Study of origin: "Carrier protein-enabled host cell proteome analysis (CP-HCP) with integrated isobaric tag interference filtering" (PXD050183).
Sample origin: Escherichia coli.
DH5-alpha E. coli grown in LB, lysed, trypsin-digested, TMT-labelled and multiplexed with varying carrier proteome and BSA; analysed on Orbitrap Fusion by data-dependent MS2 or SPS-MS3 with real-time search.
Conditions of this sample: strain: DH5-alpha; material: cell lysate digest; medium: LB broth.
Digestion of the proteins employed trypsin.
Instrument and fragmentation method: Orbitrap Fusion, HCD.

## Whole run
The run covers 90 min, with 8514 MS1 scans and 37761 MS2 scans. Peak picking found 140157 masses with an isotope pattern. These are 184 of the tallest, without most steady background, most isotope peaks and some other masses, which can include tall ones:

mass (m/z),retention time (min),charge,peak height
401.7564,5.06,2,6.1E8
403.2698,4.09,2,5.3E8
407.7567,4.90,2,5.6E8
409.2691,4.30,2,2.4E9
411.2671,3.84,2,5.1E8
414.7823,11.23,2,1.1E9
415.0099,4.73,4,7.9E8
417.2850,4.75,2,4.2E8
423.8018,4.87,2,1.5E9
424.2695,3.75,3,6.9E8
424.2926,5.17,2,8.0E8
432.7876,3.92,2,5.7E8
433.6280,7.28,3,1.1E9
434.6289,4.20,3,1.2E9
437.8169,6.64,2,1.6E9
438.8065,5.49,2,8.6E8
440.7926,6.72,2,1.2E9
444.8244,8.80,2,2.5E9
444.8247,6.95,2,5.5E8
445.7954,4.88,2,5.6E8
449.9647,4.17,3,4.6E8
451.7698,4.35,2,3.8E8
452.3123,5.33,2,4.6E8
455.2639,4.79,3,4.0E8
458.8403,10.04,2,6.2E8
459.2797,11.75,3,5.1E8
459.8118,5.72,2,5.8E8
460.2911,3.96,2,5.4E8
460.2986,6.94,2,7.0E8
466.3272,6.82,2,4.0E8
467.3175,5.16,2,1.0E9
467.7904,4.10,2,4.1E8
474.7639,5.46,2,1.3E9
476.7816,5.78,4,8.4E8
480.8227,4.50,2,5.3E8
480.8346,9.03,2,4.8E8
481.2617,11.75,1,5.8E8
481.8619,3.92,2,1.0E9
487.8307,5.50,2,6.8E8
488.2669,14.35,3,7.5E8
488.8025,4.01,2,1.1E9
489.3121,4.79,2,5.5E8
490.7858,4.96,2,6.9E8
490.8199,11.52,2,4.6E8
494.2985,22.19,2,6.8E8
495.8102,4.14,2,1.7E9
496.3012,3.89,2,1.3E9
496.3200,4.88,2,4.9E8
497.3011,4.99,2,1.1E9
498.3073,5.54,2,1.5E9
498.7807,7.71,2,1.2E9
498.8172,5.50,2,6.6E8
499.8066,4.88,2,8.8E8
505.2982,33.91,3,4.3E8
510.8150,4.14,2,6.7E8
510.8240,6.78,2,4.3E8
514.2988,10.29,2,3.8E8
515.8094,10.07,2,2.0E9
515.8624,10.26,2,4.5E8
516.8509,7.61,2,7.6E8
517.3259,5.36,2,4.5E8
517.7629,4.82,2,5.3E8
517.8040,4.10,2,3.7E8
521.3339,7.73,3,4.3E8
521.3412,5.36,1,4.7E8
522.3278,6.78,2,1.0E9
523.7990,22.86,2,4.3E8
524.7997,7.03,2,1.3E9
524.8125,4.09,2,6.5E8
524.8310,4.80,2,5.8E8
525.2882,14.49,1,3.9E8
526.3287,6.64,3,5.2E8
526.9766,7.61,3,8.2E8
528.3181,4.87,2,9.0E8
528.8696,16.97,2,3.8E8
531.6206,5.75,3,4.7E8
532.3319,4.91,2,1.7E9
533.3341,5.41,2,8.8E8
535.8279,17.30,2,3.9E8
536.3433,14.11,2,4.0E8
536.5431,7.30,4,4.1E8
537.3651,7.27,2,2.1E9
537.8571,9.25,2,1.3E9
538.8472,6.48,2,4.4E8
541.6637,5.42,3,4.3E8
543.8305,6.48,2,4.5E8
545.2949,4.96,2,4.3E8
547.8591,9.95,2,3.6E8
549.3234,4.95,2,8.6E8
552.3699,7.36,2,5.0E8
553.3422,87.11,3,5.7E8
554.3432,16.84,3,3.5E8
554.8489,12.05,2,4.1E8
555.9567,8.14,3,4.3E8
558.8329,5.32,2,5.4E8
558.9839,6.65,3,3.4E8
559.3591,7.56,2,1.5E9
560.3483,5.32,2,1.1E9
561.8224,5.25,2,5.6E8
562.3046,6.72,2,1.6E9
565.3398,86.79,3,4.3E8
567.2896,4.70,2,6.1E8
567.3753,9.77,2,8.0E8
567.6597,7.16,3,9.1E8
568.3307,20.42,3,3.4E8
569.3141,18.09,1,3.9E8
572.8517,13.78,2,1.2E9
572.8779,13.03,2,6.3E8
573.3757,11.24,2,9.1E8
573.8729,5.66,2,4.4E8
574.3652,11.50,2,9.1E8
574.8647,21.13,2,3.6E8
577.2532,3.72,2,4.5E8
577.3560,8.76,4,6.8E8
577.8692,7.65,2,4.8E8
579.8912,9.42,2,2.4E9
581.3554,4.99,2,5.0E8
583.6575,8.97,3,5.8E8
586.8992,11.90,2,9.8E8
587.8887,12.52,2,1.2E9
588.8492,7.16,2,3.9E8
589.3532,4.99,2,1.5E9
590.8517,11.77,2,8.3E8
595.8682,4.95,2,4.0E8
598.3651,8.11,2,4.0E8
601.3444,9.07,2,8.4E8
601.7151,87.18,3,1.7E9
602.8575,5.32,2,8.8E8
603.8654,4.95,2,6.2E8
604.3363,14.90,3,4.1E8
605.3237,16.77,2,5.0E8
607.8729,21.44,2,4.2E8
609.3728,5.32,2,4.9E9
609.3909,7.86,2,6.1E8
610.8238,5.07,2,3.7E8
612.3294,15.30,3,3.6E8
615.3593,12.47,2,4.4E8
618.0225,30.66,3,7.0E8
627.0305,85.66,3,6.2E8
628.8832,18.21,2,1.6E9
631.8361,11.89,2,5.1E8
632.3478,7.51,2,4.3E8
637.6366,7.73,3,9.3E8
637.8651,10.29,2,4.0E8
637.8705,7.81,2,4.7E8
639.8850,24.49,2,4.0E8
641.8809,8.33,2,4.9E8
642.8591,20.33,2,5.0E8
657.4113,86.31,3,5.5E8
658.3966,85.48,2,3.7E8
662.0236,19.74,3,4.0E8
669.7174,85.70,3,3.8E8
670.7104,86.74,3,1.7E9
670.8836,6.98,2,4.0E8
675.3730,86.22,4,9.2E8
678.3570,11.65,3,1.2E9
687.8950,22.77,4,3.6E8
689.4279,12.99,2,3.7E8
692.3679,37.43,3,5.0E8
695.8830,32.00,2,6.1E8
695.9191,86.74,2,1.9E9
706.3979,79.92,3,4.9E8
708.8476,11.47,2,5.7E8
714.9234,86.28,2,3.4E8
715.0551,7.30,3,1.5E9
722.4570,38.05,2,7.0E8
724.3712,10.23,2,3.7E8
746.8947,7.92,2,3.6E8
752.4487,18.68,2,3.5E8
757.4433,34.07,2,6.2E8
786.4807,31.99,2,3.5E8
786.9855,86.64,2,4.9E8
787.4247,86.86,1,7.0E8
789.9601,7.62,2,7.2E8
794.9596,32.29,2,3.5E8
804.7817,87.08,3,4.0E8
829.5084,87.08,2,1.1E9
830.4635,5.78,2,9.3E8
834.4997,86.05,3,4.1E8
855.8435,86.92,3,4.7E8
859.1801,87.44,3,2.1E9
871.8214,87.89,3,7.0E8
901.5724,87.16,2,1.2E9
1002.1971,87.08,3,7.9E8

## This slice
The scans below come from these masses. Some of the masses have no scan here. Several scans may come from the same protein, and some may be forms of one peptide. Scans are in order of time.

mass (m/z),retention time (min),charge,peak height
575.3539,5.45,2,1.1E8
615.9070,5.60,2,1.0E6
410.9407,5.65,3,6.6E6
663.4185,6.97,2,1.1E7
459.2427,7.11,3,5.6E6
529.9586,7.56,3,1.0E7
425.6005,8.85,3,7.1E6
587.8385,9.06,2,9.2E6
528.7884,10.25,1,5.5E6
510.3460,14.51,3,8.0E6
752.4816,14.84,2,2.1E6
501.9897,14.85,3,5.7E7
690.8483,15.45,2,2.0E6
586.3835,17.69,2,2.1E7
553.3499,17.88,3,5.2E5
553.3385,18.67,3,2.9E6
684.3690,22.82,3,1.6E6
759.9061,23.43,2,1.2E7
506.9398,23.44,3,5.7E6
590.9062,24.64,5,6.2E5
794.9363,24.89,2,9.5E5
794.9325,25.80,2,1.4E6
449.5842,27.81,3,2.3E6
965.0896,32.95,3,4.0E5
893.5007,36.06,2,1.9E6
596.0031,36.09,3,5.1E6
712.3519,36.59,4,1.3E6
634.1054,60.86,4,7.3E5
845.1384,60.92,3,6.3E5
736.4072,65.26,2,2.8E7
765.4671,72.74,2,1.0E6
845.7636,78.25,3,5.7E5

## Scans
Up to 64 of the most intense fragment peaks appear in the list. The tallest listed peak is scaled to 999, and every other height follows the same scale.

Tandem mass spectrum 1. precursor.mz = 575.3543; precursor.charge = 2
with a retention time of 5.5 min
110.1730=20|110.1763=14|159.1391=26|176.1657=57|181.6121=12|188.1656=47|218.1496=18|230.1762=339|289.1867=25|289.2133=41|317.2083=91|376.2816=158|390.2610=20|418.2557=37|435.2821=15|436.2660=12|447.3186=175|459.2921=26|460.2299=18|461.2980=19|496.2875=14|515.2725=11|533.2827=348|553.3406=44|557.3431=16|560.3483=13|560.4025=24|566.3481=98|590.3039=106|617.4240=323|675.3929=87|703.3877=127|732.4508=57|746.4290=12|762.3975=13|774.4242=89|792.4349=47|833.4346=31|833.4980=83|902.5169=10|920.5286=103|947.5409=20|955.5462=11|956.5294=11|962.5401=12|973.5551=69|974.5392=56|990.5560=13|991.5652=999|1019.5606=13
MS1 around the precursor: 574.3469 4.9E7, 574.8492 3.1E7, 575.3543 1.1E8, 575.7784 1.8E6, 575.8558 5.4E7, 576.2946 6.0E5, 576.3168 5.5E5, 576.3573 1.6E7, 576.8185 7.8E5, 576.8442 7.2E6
Suggested sequence: (+229.16)-STDGIAK(+229.16) (99%)
Source protein: 1,4-dihydroxy-2-naphthoyl-CoA synthase (menB, P0ABU0)
Marked peaks: 376.2816 [y1]; 447.3186 [y2]; 560.4025 [y3]; 617.4240 [y4]; 732.4508 [y5]; 833.4980 [y6]; 317.2083 [b1]; 418.2557 [b2]; 533.2827 [b3]; 590.3039 [b4]; 703.3877 [b5]; 774.4242 [b6]; 515.2725 [b3-H2O]; 289.2133 [a1]; 390.2610 [a2]; 675.3929 [a5]; 746.4290 [a6]; 566.3481 [precursor-H2O 2+]

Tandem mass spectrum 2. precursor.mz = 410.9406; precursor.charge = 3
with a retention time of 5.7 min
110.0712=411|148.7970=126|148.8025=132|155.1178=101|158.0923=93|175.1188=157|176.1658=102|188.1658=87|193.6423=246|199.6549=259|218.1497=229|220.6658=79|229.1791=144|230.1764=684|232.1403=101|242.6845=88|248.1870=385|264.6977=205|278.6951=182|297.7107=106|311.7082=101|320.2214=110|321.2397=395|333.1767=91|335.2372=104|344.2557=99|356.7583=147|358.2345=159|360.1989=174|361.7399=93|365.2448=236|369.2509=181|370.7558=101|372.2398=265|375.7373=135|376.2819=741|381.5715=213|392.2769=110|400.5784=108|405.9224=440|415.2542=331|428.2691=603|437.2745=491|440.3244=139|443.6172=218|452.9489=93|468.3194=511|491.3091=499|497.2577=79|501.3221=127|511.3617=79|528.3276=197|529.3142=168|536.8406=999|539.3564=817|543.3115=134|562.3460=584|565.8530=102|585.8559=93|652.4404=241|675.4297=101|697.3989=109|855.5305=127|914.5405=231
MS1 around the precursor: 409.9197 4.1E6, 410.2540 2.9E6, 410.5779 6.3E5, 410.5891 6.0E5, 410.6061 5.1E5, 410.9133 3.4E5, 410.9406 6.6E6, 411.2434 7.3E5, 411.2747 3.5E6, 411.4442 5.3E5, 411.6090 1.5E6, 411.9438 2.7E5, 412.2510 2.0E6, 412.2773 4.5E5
Suggested sequence: (+229.16)-RVALADK(+229.16) (99%)
Source protein: Small ribosomal subunit protein uS14 (rpsN, P0AG61)
Marked peaks: 376.2819 [y1]; 491.3091 [y2]; 562.3460 [y3]; 675.4297 [y4]; 193.6423 [b1 2+]; 278.6951 [b3 2+]; 335.2372 [b4 2+]; 370.7558 [b5 2+]; 855.5305 [b6]; 428.2691 [b6 2+]; 468.3194 [b2-NH3]; 539.3564 [b3-NH3]; 652.4404 [b4-NH3]

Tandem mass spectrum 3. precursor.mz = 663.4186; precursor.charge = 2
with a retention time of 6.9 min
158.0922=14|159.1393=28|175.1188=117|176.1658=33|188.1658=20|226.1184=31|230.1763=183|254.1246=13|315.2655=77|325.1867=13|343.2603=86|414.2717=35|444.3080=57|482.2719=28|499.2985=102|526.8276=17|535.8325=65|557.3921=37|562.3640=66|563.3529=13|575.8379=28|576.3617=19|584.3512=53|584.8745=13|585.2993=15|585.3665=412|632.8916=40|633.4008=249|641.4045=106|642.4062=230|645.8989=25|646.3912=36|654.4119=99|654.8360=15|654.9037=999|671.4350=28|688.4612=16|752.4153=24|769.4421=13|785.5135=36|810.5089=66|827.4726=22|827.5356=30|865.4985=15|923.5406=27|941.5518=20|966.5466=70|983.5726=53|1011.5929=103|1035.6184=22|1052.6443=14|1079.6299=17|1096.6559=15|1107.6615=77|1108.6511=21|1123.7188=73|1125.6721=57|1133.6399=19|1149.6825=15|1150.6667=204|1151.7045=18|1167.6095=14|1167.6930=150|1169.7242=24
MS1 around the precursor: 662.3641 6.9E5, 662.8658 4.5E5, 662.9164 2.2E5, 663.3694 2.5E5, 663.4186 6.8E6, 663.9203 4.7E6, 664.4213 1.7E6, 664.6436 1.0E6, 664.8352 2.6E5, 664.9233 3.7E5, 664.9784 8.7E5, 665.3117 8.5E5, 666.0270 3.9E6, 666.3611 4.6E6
Suggested sequence: (+229.16)-ITINRPQVR (98%)
Source protein: 1,4-dihydroxy-2-naphthoyl-CoA synthase (menB, P0ABU0)
Marked peaks: 175.1188 [y1]; 499.2985 [y4]; 769.4421 [y6]; 983.5726 [y8]; 343.2603 [b1]; 444.3080 [b2]; 557.3921 [b3]; 671.4350 [b4]; 827.5356 [b5]; 414.2717 [b5 2+]; 1052.6443 [b7]; 526.8276 [b7 2+]; 1151.7045 [b8]; 576.3617 [b8 2+]; 158.0922 [y1-NH3]; 482.2719 [y4-NH3]; 752.4153 [y6-NH3]; 865.4985 [y7-NH3]; 966.5466 [y8-NH3]; 810.5089 [b5-NH3]; 1035.6184 [b7-NH3]; 315.2655 [a1]; 1123.7188 [a8]; 654.4119 [precursor-H2O 2+]; 654.9037 [precursor-NH3 2+]; 226.1184 [internal PQ]; 325.1867 [internal PQV]

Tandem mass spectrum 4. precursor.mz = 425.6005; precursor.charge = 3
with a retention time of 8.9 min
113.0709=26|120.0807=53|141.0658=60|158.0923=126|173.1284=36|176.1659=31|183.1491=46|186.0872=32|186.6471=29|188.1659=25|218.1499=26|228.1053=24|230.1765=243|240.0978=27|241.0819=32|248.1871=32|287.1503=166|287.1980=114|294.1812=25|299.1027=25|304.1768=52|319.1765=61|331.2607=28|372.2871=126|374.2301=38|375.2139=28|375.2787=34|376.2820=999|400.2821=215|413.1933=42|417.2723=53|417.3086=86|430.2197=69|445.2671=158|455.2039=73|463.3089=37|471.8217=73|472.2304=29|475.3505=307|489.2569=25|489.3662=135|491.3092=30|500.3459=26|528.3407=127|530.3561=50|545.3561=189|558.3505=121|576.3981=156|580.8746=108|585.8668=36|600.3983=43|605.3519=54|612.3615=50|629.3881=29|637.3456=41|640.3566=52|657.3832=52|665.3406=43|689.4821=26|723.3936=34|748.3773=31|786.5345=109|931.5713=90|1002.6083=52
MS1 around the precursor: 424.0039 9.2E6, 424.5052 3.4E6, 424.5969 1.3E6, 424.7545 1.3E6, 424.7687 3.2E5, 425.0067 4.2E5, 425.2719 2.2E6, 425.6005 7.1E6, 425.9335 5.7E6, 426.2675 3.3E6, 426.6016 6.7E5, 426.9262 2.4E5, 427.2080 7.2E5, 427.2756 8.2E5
Suggested sequence: NAFRPLTVK(+229.16) (99%)
Source protein: 1,4-dihydroxy-2-naphthoyl-CoA synthase (menB, P0ABU0)
Marked peaks: 376.2820 [y1]; 475.3505 [y2]; 576.3981 [y3]; 689.4821 [y4]; 786.5345 [y5]; 471.8217 [y6 2+]; 545.3561 [y7 2+]; 580.8746 [y8 2+]; 186.0872 [b2]; 489.2569 [b4]; 463.3089 [y6-NH3 2+]; 472.2304 [b4-NH3]; 158.0923 [a2]; 304.1768 [internal FR]; 375.2139 [internal AFR]; 120.0807 [immonium F]

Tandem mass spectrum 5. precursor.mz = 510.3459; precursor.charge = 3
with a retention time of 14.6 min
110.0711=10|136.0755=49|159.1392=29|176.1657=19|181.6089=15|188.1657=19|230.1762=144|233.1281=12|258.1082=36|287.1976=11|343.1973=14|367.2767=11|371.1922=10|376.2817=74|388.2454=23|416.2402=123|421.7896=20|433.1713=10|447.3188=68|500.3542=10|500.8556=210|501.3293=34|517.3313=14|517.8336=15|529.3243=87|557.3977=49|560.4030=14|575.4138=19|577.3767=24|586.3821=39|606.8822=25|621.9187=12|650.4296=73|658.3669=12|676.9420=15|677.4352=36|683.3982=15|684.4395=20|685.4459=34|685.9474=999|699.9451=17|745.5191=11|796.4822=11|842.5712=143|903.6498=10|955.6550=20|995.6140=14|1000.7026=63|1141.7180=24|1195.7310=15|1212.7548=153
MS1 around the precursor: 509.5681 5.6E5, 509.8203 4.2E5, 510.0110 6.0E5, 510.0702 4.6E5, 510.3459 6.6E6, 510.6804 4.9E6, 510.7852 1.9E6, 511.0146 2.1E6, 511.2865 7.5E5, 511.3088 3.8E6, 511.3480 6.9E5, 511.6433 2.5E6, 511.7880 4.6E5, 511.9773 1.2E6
Suggested sequence: (+229.16)-GEIPGLK(+229.16)K(+229.16) (99%)
Source protein: Small ribosomal subunit protein uS14 (rpsN, P0AG61)
Marked peaks: 376.2817 [y1]; 367.2767 [y2 2+]; 903.6498 [y4]; 1000.7026 [y5]; 500.8556 [y5 2+]; 557.3977 [y6 2+]; 621.9187 [y7 2+]; 287.1976 [b1]; 416.2402 [b2]; 529.3243 [b3]; 683.3982 [b5]; 796.4822 [b6]; 577.3767 [b7 2+]; 388.2454 [a2]; 501.3293 [a3]

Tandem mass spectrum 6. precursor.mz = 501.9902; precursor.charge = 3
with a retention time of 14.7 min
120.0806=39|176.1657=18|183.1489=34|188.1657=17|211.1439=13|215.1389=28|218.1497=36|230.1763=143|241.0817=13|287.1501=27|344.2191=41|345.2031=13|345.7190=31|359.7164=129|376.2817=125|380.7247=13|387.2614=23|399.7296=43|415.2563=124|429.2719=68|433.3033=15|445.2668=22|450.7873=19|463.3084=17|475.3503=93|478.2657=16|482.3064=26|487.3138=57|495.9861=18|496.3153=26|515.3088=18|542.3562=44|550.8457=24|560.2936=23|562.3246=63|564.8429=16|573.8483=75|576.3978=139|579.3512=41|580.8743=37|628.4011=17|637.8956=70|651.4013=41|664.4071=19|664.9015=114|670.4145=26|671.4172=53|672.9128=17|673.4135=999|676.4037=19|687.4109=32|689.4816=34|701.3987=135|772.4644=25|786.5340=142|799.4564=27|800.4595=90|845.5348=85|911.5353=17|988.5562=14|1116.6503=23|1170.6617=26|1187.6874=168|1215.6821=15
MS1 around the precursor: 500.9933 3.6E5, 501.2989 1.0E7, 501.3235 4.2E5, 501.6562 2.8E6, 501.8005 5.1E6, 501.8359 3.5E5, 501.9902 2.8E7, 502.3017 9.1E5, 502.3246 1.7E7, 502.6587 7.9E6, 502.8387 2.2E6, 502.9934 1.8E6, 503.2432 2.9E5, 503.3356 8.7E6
Against scan 4, the neutral mass is about 229.17 Da heavier. Shared peaks include scan 4's y1, y2, y3, y4, y5 and y8 2+. Shifted by that mass: that scan's b2 to 415.2563.
Suggested sequence: (+229.16)-NAFRPLTVK(+229.16) (99%)
Source protein: 1,4-dihydroxy-2-naphthoyl-CoA synthase (menB, P0ABU0)
Marked peaks: 376.2817 [y1]; 475.3503 [y2]; 576.3978 [y3]; 689.4816 [y4]; 786.5340 [y5]; 580.8743 [y8 2+]; 344.2191 [b1]; 415.2563 [b2]; 562.3246 [b3]; 359.7164 [b4 2+]; 515.3088 [b7 2+]; 564.8429 [b8 2+]; 463.3084 [y6-NH3 2+]; 701.3987 [b4-NH3]; 399.7296 [b5-NH3 2+]; 911.5353 [b6-NH3]; 387.2614 [a2]; 495.9861 [precursor-H2O 3+]; 496.3153 [precursor-NH3 3+]; 120.0806 [immonium F]

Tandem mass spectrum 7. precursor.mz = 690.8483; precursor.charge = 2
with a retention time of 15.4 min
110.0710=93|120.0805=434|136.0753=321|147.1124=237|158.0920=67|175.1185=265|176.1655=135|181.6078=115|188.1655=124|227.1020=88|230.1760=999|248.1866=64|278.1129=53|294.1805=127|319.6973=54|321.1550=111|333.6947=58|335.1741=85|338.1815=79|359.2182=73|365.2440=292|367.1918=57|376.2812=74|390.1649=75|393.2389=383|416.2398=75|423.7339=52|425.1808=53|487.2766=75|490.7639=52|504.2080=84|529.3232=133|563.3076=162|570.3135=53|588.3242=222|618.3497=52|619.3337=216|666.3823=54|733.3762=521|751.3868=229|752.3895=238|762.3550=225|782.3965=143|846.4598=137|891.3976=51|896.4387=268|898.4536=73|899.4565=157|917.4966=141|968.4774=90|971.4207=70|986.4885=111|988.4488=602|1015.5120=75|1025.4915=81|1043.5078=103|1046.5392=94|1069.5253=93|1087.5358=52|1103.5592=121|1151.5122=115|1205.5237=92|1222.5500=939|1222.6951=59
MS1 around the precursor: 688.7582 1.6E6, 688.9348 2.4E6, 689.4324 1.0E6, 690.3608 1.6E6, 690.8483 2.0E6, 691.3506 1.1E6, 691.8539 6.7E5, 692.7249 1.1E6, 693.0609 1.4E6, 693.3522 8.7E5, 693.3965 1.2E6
Suggested sequence: (+229.16)-YPEYNFYR (99%)
Source protein: NADH-quinone oxidoreductase subunit I (nuoI, P0AFD8)
Marked peaks: 175.1185 [y1]; 338.1815 [y2]; 762.3550 [y5]; 891.3976 [y6]; 988.4488 [y7]; 393.2389 [b1]; 619.3337 [b3]; 782.3965 [b4]; 896.4387 [b5]; 1043.5078 [b6]; 158.0920 [y1-NH3]; 321.1550 [y2-NH3]; 971.4207 [y7-NH3]; 1025.4915 [b6-H2O]; 365.2440 [a1]; 1015.5120 [a6]; 390.1649 [internal PEY]; 425.1808 [internal YNF]; 504.2080 [internal PEYN]; 120.0805 [immonium F]; 136.0753 [immonium Y]

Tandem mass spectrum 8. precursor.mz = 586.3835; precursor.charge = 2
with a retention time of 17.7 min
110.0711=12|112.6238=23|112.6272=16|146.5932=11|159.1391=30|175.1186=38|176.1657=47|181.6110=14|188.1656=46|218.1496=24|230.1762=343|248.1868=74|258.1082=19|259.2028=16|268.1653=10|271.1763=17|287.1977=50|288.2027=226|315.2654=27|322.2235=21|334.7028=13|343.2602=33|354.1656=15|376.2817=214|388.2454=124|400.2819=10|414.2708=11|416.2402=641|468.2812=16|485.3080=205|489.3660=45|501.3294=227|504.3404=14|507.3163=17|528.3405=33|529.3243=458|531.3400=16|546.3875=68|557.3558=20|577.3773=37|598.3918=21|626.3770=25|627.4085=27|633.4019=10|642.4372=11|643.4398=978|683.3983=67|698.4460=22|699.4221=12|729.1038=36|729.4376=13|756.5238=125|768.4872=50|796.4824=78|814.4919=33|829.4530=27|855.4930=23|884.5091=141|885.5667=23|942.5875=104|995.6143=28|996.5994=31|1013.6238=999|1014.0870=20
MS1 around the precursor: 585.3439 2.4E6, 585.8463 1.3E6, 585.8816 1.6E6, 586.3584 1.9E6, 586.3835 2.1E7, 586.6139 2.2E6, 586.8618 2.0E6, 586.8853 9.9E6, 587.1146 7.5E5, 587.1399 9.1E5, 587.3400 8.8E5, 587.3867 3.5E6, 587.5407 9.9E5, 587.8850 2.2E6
Compared with scan 5, this peptide measures about 357.26 Da lighter. Shared peaks include scan 5's b1, b2, b3, b5, b6 and y1. Shifted by that mass, divided by the ion's charge: that scan's y4 to 546.3875 (y3 here), y5 to 643.4398 (y4 here), y5 2+ to 322.2235 (y4 2+ here).
Suggested sequence: (+229.16)-GEIPGLK(+229.16) (99%)
Source protein: Small ribosomal subunit protein uS14 (rpsN, P0AG61)
Marked peaks: 376.2817 [y1]; 489.3660 [y2]; 546.3875 [y3]; 643.4398 [y4]; 322.2235 [y4 2+]; 756.5238 [y5]; 885.5667 [y6]; 287.1977 [b1]; 416.2402 [b2]; 529.3243 [b3]; 626.3770 [b4]; 683.3983 [b5]; 796.4824 [b6]; 259.2028 [a1]; 388.2454 [a2]; 501.3294 [a3]; 768.4872 [a6]; 577.3773 [precursor-H2O 2+]

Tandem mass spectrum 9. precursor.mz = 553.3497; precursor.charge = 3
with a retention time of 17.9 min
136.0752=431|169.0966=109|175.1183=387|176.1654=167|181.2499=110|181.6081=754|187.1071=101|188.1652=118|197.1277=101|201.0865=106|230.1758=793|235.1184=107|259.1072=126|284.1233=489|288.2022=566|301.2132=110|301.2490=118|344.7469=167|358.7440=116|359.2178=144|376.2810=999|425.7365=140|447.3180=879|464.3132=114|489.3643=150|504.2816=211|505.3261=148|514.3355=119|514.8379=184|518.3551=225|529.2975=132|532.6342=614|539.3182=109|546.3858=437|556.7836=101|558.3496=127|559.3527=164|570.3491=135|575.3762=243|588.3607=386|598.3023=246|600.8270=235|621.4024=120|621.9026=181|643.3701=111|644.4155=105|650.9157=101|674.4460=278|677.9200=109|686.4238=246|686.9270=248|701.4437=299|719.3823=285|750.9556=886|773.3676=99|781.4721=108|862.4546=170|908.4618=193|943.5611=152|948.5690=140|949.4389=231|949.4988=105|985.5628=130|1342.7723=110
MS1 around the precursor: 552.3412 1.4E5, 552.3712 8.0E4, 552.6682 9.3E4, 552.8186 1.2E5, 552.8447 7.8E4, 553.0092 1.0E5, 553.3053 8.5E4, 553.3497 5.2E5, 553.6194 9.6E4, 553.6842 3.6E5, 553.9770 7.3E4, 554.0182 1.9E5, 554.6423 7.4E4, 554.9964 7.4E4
Suggested sequence: (+229.16)-EK(+229.16)PLTITEIR (90%)
Source protein: Xanthine dehydrogenase iron-sulfur-binding subunit (xdhC, Q8X6C4)
Marked peaks: 175.1183 [y1]; 288.2022 [y2]; 359.2178 [b1]; 358.7440 [b2 2+]; 514.3355 [b5 2+]; 621.4024 [b7 2+]; 505.3261 [b5-H2O 2+]; 621.9026 [b7 2+ M+1]
Probably co-isolated: (+229.16)-AVSTLPADVQAK(+229.16) [z=3] - 376.2810 [y1]; 447.3180 [y2]; 575.3762 [y3]; 588.3607 [b4]; 674.4460 [y4]; 701.4437 [b5]

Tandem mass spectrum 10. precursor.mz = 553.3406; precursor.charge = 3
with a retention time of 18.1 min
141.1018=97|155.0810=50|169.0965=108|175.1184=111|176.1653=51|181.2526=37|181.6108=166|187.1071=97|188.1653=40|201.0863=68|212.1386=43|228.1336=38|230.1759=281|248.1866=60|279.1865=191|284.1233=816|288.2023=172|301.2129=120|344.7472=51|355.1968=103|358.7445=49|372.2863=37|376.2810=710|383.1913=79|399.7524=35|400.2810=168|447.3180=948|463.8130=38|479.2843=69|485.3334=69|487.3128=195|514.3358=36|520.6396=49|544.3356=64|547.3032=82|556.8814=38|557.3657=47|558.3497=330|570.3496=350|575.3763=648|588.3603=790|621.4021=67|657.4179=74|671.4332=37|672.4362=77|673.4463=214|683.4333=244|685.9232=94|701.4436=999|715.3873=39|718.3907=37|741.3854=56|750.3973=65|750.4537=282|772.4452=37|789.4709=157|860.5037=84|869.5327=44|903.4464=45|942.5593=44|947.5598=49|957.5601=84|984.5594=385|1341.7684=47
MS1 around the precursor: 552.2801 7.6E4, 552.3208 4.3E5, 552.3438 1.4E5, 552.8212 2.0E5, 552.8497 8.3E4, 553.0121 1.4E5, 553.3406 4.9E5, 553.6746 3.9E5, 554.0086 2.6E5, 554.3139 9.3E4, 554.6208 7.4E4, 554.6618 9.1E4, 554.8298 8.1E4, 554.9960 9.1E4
Suggested sequence: (+229.16)-AVSTLPADVQAK(+229.16) (99%)
Source protein: Cell division protein DamX (damX, Q8X826)
Marked peaks: 376.2810 [y1]; 447.3180 [y2]; 575.3763 [y3]; 789.4709 [y5]; 860.5037 [y6]; 957.5601 [y7]; 479.2843 [y7 2+]; 301.2129 [b1]; 400.2810 [b2]; 487.3128 [b3]; 588.3603 [b4]; 701.4436 [b5]; 869.5327 [b7]; 984.5594 [b8]; 557.3657 [y3-H2O]; 558.3497 [y3-NH3]; 657.4179 [y4-NH3]; 772.4452 [y5-NH3]; 570.3496 [b4-H2O]; 683.4333 [b5-H2O]; 372.2863 [a2]; 673.4463 [a5]; 141.1018 [internal PA-CO]; 169.0965 [internal PA]; 187.1071 [internal VS]; 228.1336 [internal VQ]

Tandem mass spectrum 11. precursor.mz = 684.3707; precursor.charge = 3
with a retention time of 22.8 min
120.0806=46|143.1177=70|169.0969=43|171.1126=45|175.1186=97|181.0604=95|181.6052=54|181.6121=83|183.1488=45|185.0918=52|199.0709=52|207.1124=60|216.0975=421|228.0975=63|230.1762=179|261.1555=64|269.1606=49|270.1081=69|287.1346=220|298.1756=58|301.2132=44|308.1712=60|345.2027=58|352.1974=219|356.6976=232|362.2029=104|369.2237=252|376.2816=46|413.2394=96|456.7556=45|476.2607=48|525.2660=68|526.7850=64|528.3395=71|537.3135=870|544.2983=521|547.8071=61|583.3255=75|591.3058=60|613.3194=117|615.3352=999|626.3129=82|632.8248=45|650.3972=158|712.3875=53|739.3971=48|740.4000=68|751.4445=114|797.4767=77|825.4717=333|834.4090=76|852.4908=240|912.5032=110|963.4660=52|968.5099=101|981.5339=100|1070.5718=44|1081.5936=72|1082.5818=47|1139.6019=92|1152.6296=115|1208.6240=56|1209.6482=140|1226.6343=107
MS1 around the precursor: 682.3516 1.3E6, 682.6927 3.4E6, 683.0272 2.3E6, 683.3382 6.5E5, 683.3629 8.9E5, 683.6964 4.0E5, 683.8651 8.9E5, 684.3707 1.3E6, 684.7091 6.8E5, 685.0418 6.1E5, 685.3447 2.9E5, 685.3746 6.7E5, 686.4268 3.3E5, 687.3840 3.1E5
Suggested sequence: (+229.16)-AAGDAPLSGTETTLPAPPR (99%)
Source protein: Uncharacterized protein YidR (yidR, P31455)
Marked peaks: 175.1186 [y1]; 369.2237 [y3]; 537.3135 [y5]; 269.1606 [y5 2+]; 650.3972 [y6]; 751.4445 [y7]; 852.4908 [y8]; 981.5339 [y9]; 1082.5818 [y10]; 1139.6019 [y11]; 1226.6343 [y12]; 615.3352 [b5]; 712.3875 [b6]; 825.4717 [b7]; 912.5032 [b8]; 1070.5718 [b10]; 352.1974 [y3-NH3]; 1208.6240 [y12-H2O]; 169.0969 [internal AP]; 298.1756 [internal PLS]; 413.2394 [internal TTLP]

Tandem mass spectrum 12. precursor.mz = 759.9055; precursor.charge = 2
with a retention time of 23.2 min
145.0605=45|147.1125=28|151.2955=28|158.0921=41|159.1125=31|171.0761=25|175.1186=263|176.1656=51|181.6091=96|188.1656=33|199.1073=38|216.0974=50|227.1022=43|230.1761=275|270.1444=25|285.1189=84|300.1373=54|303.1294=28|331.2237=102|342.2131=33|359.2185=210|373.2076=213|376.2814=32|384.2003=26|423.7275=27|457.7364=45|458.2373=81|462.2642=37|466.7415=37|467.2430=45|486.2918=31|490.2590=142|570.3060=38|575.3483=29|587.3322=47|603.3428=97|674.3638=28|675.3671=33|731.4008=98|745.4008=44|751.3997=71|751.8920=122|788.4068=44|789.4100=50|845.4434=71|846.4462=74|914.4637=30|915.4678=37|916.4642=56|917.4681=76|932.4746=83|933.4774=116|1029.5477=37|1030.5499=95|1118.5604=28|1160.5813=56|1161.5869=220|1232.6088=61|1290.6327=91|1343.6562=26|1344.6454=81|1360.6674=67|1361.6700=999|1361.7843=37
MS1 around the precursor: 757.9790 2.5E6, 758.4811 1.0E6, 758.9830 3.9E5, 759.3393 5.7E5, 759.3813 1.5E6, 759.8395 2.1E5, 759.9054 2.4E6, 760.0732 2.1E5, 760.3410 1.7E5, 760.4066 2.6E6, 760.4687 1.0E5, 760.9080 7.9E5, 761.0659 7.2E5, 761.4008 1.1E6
Suggested sequence: (+229.16)-EMLQNSPMALR (99%)
Source protein: 1,4-dihydroxy-2-naphthoyl-CoA synthase (menB, P0ABU0)
Marked peaks: 175.1186 [y1]; 587.3322 [y5]; 674.3638 [y6]; 788.4068 [y7]; 916.4642 [y8]; 1029.5477 [y9]; 359.2185 [b1]; 490.2590 [b2]; 603.3428 [b3]; 731.4008 [b4]; 845.4434 [b5]; 932.4746 [b6]; 1160.5813 [b8]; 158.0921 [y1-NH3]; 342.2131 [y3-NH3]; 570.3060 [y5-NH3]; 914.4637 [b6-H2O]; 331.2237 [a1]; 462.2642 [a2]; 575.3483 [a3]; 751.3997 [precursor-NH3 2+]; 300.1373 [internal PMA]; 846.4462 [b5 M+1]

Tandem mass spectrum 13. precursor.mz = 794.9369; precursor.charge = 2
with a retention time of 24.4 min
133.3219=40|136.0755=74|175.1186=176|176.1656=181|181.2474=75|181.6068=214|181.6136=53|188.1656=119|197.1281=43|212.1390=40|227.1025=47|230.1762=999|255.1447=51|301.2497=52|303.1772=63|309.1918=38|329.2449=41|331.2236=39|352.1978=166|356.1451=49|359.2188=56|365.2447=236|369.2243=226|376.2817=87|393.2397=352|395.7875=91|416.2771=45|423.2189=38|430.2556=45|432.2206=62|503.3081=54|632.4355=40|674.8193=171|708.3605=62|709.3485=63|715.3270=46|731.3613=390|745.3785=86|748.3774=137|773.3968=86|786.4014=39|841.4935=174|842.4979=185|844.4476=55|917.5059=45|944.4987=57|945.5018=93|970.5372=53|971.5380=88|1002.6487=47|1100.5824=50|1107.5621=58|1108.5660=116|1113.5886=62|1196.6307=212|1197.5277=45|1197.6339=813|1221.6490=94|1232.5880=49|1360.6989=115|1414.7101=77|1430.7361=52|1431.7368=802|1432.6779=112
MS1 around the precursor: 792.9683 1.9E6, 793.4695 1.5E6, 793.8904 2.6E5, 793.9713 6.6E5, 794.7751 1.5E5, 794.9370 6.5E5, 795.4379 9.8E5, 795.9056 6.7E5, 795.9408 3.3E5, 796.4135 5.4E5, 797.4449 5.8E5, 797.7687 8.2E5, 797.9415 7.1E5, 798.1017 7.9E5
Suggested sequence: (+229.16)-YPEEPVYLPPR (99%)
Source protein: NADH-quinone oxidoreductase subunit I (nuoI, P0AFD8)
Marked peaks: 175.1186 [y1]; 369.2243 [y3]; 841.4935 [y7]; 970.5372 [y8]; 1196.6307 [y10]; 393.2397 [b1]; 748.3774 [b4]; 944.4987 [b6]; 1107.5621 [b7]; 255.1447 [y2-NH3]; 352.1978 [y3-NH3]; 365.2447 [a1]; 356.1451 [internal PEE]; 715.3270 [internal PEEPVY]; 136.0755 [immonium Y]; 842.4979 [y7 M+1]

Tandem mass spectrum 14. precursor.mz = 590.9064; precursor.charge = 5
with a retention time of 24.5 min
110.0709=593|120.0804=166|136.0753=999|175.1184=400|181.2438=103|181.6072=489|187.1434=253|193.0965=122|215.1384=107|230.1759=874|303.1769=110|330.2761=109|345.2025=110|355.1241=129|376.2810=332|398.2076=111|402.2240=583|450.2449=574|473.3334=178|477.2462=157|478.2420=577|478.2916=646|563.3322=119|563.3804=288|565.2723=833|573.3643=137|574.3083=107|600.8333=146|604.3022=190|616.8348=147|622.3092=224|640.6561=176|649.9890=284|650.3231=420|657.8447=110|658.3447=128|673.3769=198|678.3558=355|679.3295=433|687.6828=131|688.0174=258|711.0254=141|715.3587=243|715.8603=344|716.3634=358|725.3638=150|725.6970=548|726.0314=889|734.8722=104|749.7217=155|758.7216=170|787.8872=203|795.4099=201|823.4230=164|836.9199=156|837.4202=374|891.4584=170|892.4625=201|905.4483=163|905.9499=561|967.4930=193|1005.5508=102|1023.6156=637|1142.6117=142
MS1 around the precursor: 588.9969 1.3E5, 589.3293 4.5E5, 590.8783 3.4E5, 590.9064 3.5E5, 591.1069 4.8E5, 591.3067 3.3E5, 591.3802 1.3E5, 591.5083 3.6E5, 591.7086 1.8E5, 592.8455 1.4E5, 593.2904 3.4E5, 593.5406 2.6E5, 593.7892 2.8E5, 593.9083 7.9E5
Suggested sequence: (+229.16)-GDYGGYK(+229.16)DDSGVHHLNVLDFQR (99%)
Source protein: 1,4-dihydroxy-2-naphthoyl-CoA synthase (menB, P0ABU0)
Marked peaks: 175.1184 [y1]; 303.1769 [y2]; 450.2449 [y3]; 678.3558 [y5]; 891.4584 [y7]; 402.2240 [b2]; 565.2723 [b3]; 622.3092 [b4]; 679.3295 [b5]; 657.8447 [b8 2+]; 715.3587 [b9 2+]; 836.9199 [b12 2+]; 905.4483 [b13 2+]; 725.3638 [b16 3+]; 604.3022 [b4-H2O]; 110.0709 [immonium H]; 120.0804 [immonium F]; 136.0753 [immonium Y]; 658.3447 [b8 2+ M+1]; 715.8603 [b9 2+ M+1]; 716.3634 [b9 2+ M+2]

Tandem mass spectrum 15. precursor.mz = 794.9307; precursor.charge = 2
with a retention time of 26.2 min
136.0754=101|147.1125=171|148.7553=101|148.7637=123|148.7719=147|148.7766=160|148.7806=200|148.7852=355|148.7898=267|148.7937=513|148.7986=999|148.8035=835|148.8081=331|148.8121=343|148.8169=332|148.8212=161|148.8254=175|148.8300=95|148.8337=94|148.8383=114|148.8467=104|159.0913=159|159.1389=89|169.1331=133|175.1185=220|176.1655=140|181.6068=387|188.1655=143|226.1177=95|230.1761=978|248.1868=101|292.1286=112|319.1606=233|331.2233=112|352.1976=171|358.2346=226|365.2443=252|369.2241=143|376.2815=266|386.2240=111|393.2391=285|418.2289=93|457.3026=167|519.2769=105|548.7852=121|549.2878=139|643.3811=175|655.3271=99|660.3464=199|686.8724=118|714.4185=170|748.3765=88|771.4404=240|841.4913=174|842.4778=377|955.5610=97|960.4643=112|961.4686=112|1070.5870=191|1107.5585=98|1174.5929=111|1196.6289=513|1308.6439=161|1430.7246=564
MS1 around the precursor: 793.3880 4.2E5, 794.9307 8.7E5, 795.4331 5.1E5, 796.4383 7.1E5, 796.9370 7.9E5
Same precursor as scan 13, but 2 min later. Shared peaks include scan 13's b4, b7, y1, y3, y7 and y10.
Suggested sequence: (+229.16)-YPEEPVYLPPR (65%)
Source protein: NADH-quinone oxidoreductase subunit I (nuoI, P0AFD8), if the peptide is right
Marked peaks: 175.1185 [y1]; 369.2241 [y3]; 841.4913 [y7]; 1196.6289 [y10]; 748.3765 [b4]; 1107.5585 [b7]; 352.1976 [y3-NH3]; 136.0754 [immonium Y]

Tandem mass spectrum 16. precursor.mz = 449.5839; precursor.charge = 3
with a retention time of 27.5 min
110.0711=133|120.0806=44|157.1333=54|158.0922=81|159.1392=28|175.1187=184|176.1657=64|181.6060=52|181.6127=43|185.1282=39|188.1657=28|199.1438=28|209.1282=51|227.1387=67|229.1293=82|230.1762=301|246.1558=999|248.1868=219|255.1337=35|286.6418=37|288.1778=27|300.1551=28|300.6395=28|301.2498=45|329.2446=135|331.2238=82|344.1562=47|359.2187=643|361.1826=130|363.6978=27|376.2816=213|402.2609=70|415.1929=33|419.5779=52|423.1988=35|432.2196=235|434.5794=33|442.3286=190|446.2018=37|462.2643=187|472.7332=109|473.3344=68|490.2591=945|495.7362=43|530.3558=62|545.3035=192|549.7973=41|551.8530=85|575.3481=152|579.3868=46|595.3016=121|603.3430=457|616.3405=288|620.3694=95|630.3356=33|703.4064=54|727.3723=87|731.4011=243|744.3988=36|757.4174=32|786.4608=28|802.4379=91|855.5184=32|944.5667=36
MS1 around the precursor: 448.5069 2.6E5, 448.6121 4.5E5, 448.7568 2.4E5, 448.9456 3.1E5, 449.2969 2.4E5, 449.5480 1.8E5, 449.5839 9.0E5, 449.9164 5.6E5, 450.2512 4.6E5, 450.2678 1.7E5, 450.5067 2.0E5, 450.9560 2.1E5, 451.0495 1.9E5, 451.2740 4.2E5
Suggested sequence: (+229.16)-EMIQALADAR (99%)
Source protein: 1,4-dihydroxy-2-naphthoyl-CoA synthase (menB, P0ABU0)
Marked peaks: 175.1187 [y1]; 246.1558 [y2]; 361.1826 [y3]; 432.2196 [y4]; 545.3035 [y5]; 616.3405 [y6]; 744.3988 [y7]; 603.3430 [b3]; 731.4011 [b4]; 802.4379 [b5]; 158.0922 [y1-NH3]; 229.1293 [y2-NH3]; 344.1562 [y3-NH3]; 415.1929 [y4-NH3]; 727.3723 [y7-NH3]; 363.6978 [y7-H2O 2+]; 157.1333 [internal AL-CO]; 185.1282 [internal AL]; 300.1551 [internal LAD]

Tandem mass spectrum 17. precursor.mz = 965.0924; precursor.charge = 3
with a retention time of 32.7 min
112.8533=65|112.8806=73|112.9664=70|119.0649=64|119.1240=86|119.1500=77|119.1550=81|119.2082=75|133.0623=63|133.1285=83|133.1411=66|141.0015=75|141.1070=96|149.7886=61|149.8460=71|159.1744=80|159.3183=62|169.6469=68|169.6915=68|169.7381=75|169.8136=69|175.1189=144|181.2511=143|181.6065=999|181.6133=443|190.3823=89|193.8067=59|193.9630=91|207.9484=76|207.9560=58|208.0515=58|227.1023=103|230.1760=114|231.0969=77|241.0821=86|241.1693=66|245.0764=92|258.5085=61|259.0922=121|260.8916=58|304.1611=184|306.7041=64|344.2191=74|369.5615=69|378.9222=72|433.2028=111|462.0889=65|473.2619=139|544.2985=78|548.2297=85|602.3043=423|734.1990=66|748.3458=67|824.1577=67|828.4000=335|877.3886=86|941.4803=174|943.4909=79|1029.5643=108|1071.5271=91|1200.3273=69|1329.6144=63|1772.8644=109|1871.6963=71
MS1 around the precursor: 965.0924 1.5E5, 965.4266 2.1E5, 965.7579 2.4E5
Suggested sequence: (+229.16)-NEEPEIEEEIDESEDETVDEER (99%)
Source protein: Cell division protein DamX (damX, Q8X826)
Marked peaks: 175.1189 [y1]; 304.1611 [y2]; 433.2028 [y3]; 548.2297 [y4]; 748.3458 [y6]; 877.3886 [y7]; 344.2191 [b1]; 473.2619 [b2]; 602.3043 [b3]; 828.4000 [b5]; 941.4803 [b6]

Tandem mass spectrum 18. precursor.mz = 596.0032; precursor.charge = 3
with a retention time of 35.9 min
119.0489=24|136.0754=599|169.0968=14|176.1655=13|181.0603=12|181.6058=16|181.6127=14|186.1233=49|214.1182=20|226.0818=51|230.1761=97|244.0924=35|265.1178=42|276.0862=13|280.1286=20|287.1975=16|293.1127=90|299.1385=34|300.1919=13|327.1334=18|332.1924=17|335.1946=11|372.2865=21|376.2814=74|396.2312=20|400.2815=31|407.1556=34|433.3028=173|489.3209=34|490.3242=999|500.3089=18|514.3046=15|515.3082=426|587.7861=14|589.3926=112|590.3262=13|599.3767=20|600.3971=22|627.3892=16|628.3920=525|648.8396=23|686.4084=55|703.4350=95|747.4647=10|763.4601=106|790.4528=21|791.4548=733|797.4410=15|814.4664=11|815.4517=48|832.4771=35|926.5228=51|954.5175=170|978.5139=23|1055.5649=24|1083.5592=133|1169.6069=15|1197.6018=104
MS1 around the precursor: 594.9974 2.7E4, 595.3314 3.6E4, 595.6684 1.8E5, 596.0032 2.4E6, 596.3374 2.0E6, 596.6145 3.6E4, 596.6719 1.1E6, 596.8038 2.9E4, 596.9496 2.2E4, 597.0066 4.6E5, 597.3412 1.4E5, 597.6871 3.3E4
Suggested sequence: (+229.16)-GIDIYYENVGGK(+229.16) (99%)
Source protein: NADPH-dependent curcumin reductase (curA, P76113)
Marked peaks: 376.2814 [y1]; 433.3028 [y2]; 490.3242 [y3]; 589.3926 [y4]; 703.4350 [y5]; 832.4771 [y6]; 287.1975 [b1]; 400.2815 [b2]; 515.3082 [b3]; 628.3920 [b4]; 791.4548 [b5]; 954.5175 [b6]; 1083.5592 [b7]; 1197.6018 [b8]; 686.4084 [y5-NH3]; 814.4664 [y6-H2O]; 815.4517 [y6-NH3]; 978.5139 [y7-NH3]; 372.2865 [a2]; 600.3971 [a4]; 763.4601 [a5]; 926.5228 [a6]; 1055.5649 [a7]; 1169.6069 [a8]; 590.3262 [precursor-NH3 3+]; 186.1233 [internal NV-CO]; 214.1182 [internal NV]; 244.0924 [internal EN]; 136.0754 [immonium Y]

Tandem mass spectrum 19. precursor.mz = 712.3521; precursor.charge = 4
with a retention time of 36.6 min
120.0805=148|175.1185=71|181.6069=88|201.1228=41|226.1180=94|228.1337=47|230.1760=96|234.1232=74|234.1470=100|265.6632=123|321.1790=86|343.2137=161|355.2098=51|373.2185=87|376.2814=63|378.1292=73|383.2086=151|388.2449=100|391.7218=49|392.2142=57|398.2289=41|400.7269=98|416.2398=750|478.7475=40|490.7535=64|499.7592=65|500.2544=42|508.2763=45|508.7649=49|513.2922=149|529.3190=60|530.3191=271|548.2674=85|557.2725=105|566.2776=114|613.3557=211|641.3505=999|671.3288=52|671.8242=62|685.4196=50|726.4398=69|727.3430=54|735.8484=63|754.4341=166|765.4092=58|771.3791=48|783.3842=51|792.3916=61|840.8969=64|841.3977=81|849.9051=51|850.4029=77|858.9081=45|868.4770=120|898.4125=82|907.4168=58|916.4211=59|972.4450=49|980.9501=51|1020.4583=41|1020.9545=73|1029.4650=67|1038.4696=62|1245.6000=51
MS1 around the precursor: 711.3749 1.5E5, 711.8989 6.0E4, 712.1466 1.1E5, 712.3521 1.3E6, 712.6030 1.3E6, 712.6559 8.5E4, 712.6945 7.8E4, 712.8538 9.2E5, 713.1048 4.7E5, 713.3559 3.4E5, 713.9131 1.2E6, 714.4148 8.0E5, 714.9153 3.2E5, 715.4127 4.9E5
Suggested sequence: (+229.16)-GEPQINFDDIELDDTDDRRPTR (99%)
Source protein: Cell division protein DamX (damX, Q8X826)
Marked peaks: 175.1185 [y1]; 373.2185 [y3]; 529.3190 [y4]; 685.4196 [y5]; 343.2137 [y5 2+]; 400.7269 [y6 2+]; 508.7649 [y8 2+]; 566.2776 [y9 2+]; 858.9081 [y14 2+]; 916.4211 [y15 2+]; 641.3505 [b4]; 754.4341 [b5]; 868.4770 [b6]; 1245.6000 [b9]; 355.2098 [y3-H2O]; 391.7218 [y6-H2O 2+]; 392.2142 [y6-NH3 2+]; 499.7592 [y8-H2O 2+]; 500.2544 [y8-NH3 2+]; 557.2725 [y9-H2O 2+]; 671.3288 [y11-H2O 2+]; 671.8242 [y11-NH3 2+]; 735.8484 [y12-H2O 2+]; 792.3916 [y13-H2O 2+]; 849.9051 [y14-H2O 2+]; 850.4029 [y14-NH3 2+]; 907.4168 [y15-H2O 2+]; 980.9501 [y16-H2O 2+]; 1038.4696 [y17-NH3 2+]; 226.1180 [internal PQ]; 228.1337 [internal IN]; 378.1292 [internal FDD]; 120.0805 [immonium F]

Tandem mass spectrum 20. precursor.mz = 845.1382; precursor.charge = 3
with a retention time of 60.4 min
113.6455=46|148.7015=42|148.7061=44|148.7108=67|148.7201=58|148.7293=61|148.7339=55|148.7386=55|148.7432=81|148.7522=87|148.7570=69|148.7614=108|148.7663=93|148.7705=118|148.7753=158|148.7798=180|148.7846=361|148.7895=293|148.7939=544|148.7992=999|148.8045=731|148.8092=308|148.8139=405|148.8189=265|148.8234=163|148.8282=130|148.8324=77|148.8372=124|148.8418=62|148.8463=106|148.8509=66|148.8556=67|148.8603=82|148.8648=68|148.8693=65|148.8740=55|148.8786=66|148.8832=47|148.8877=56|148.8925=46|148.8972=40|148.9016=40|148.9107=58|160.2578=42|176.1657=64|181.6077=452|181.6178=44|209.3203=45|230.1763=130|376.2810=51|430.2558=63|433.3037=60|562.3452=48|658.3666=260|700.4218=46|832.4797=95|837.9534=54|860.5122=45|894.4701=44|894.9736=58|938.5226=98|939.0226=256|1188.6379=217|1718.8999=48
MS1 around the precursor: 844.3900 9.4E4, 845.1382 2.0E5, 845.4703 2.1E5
Suggested sequence: (+229.16)-AELDPDK(+229.16)TVMDNLAEGK(+229.16) (90%)
Source protein: ATP-binding protein Uup (uup, P43672)
Marked peaks: 376.2810 [y1]; 433.3037 [y2]; 562.3452 [y3]; 860.5122 [y6]; 832.4797 [y11 2+]; 938.5226 [y13 2+]; 430.2558 [b2]; 658.3666 [b4]; 894.4701 [b12 2+]; 1188.6379 [y9-NH3]; 894.9736 [b12 2+ M+1]

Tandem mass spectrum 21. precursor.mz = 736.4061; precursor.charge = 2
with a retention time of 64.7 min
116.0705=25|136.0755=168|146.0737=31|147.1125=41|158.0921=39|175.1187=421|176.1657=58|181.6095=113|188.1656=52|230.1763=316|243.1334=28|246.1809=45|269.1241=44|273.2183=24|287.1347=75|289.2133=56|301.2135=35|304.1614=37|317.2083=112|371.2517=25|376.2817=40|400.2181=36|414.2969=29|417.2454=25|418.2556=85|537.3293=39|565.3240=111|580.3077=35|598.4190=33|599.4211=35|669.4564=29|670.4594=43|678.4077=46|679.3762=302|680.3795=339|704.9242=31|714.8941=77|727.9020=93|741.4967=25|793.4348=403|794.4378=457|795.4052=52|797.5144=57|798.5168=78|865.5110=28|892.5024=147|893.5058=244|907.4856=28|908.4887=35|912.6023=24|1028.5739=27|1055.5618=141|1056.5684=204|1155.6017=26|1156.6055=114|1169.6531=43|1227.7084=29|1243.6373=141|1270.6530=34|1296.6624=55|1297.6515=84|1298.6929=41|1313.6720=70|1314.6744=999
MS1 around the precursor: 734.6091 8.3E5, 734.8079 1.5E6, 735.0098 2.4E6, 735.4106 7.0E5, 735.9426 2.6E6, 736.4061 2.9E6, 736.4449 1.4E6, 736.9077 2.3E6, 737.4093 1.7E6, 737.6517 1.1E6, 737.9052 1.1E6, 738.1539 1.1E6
Suggested sequence: none found

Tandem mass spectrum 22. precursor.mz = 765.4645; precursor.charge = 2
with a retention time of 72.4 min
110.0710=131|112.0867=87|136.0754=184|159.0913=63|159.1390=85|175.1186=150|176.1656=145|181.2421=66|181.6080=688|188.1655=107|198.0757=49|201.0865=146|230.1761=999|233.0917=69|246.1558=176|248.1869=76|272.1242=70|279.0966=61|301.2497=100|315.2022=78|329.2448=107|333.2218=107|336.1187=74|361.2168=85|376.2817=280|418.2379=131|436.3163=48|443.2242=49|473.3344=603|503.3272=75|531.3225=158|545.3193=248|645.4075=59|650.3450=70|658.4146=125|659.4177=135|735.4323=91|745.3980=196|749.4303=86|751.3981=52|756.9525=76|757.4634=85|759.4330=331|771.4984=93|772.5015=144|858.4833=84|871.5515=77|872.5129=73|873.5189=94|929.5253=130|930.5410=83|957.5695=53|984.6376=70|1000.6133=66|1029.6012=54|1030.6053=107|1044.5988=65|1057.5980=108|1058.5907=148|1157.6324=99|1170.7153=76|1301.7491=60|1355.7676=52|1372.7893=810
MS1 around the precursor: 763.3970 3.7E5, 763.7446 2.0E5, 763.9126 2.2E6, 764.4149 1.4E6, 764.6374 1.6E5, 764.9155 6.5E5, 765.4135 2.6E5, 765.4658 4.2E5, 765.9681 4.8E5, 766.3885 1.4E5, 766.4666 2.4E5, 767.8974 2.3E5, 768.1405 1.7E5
Suggested sequence: (+229.16)-MGLLDIGQPK(+229.16) (99%)
Source protein: NADPH-dependent curcumin reductase (curA, P76113)
Marked peaks: 376.2817 [y1]; 473.3344 [y2]; 658.4146 [y4]; 771.4984 [y5]; 361.2168 [b1]; 418.2379 [b2]; 531.3225 [b3]; 759.4330 [b5]; 872.5129 [b6]; 929.5253 [b7]; 1057.5980 [b8]; 333.2218 [a1]; 503.3272 [a3]; 1029.6012 [a8]; 756.9525 [precursor-NH3 2+]

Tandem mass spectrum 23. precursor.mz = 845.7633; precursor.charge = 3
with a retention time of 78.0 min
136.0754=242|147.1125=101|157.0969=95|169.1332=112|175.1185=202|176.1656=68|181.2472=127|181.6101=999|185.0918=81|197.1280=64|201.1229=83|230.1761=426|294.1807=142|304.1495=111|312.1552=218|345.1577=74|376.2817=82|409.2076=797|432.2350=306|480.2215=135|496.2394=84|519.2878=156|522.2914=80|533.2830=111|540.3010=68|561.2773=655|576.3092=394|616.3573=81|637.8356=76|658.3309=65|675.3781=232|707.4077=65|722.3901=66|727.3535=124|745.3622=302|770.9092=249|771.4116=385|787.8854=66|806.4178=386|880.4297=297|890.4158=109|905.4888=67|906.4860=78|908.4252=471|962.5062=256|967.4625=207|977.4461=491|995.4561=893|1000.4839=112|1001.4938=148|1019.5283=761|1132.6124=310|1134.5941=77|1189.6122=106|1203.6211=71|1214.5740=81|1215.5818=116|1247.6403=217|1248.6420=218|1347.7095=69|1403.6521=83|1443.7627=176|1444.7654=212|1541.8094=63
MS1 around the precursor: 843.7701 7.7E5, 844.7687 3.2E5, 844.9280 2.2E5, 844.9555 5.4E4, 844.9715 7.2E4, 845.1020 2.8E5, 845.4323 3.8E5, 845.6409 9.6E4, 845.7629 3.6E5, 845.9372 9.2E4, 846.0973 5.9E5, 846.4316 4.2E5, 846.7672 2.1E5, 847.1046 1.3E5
Suggested sequence: (+229.16)-SDEPSYSPPVDIGGVMVGGTVSR (99%)
Source protein: NADPH-dependent curcumin reductase (curA, P76113)
Marked peaks: 175.1185 [y1]; 519.2878 [y5]; 576.3092 [y6]; 675.3781 [y7]; 806.4178 [y8]; 905.4888 [y9]; 962.5062 [y10]; 1019.5283 [y11]; 1132.6124 [y12]; 1247.6403 [y13]; 1443.7627 [y15]; 722.3901 [y15 2+]; 770.9092 [y16 2+]; 432.2350 [b2]; 561.2773 [b3]; 658.3309 [b4]; 745.3622 [b5]; 908.4252 [b6]; 995.4561 [b7]; 1403.6521 [b11]; 727.3535 [b5-H2O]; 890.4158 [b6-H2O]; 977.4461 [b7-H2O]; 533.2830 [a3]; 880.4297 [a6]; 967.4625 [a7]; 157.0969 [internal GV]; 169.1332 [internal PV-CO]; 185.0918 [internal PS]; 197.1280 [internal PV]; 201.1229 [internal TV]; 294.1807 [internal PPV]; 312.1552 [internal PVD]; 345.1577 [internal GGVM]; 409.2076 [internal PPVD]; 522.2914 [internal PPVDI]; 136.0754 [immonium Y]; 771.4116 [y16 2+ M+1]; 1248.6420 [y13 M+1]; 1444.7654 [y15 M+1]

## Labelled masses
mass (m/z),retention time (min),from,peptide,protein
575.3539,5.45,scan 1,(+229.16)-STDGIAK(+229.16),menB
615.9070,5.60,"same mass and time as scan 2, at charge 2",(+229.16)-RVALADK(+229.16),rpsN
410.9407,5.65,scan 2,(+229.16)-RVALADK(+229.16),rpsN
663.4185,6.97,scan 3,(+229.16)-ITINRPQVR,menB
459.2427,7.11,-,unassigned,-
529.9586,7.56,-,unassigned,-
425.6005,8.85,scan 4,NAFRPLTVK(+229.16),menB
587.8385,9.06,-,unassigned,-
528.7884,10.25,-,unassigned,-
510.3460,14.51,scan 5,(+229.16)-GEIPGLK(+229.16)K(+229.16),rpsN
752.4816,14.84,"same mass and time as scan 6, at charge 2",(+229.16)-NAFRPLTVK(+229.16),menB
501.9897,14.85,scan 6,(+229.16)-NAFRPLTVK(+229.16),menB
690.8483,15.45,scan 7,(+229.16)-YPEYNFYR,nuoI
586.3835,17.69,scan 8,(+229.16)-GEIPGLK(+229.16),rpsN
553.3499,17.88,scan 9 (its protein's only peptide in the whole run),(+229.16)-EK(+229.16)PLTITEIR,xdhC (rests on one peptide)
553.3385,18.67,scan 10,(+229.16)-AVSTLPADVQAK(+229.16),damX
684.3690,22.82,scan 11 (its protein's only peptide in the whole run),(+229.16)-AAGDAPLSGTETTLPAPPR,yidR (rests on one peptide)
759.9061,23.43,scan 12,(+229.16)-EMLQNSPMALR,menB
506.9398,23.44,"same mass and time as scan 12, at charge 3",(+229.16)-EMLQNSPMALR,menB
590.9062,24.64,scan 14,(+229.16)-GDYGGYK(+229.16)DDSGVHHLNVLDFQR,menB
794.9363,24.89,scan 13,(+229.16)-YPEEPVYLPPR,nuoI
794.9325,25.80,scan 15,(+229.16)-YPEEPVYLPPR (uncertain),"nuoI, if the peptide is right"
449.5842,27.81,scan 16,(+229.16)-EMIQALADAR,menB
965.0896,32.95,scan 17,(+229.16)-NEEPEIEEEIDESEDETVDEER,damX
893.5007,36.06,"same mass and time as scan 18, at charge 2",(+229.16)-GIDIYYENVGGK(+229.16),curA
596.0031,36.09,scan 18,(+229.16)-GIDIYYENVGGK(+229.16),curA
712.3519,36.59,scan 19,(+229.16)-GEPQINFDDIELDDTDDRRPTR,damX
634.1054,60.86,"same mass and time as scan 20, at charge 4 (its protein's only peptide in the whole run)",(+229.16)-AELDPDK(+229.16)TVMDNLAEGK(+229.16),uup (rests on one peptide)
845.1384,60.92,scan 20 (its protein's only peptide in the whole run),(+229.16)-AELDPDK(+229.16)TVMDNLAEGK(+229.16),uup (rests on one peptide)
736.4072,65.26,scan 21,unassigned,-
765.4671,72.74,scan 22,(+229.16)-MGLLDIGQPK(+229.16),curA
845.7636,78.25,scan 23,(+229.16)-SDEPSYSPPVDIGGVMVGGTVSR,curA

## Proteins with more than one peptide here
- Scans 1, 3, 4, 6, 12, 14 and 16: 6 peptides of 1,4-dihydroxy-2-naphthoyl-CoA synthase (menB, P0ABU0). These scans cover residues 30-64, 92-113 and 220-230 of its 285 residues.
- Scans 2, 5 and 8: 3 peptides of Small ribosomal subunit protein uS14 (rpsN, P0AG61). These scans cover residues 13-19 and 91-98 of its 101 residues.
- Scans 7 and 13: 2 peptides of NADH-quinone oxidoreductase subunit I (nuoI, P0AFD8). These scans cover residues 33-43 and 145-152 of its 180 residues. Scan 15 may belong here too.
- Scans 10, 17 and 19: 3 peptides of Cell division protein DamX (damX, Q8X826). These scans cover residues 35-56, 62-83 and 402-413 of its 428 residues.
- Scans 18, 22 and 23: 3 peptides of NADPH-dependent curcumin reductase (curA, P76113). These scans cover residues 59-81, 139-148 and 218-229 of its 345 residues.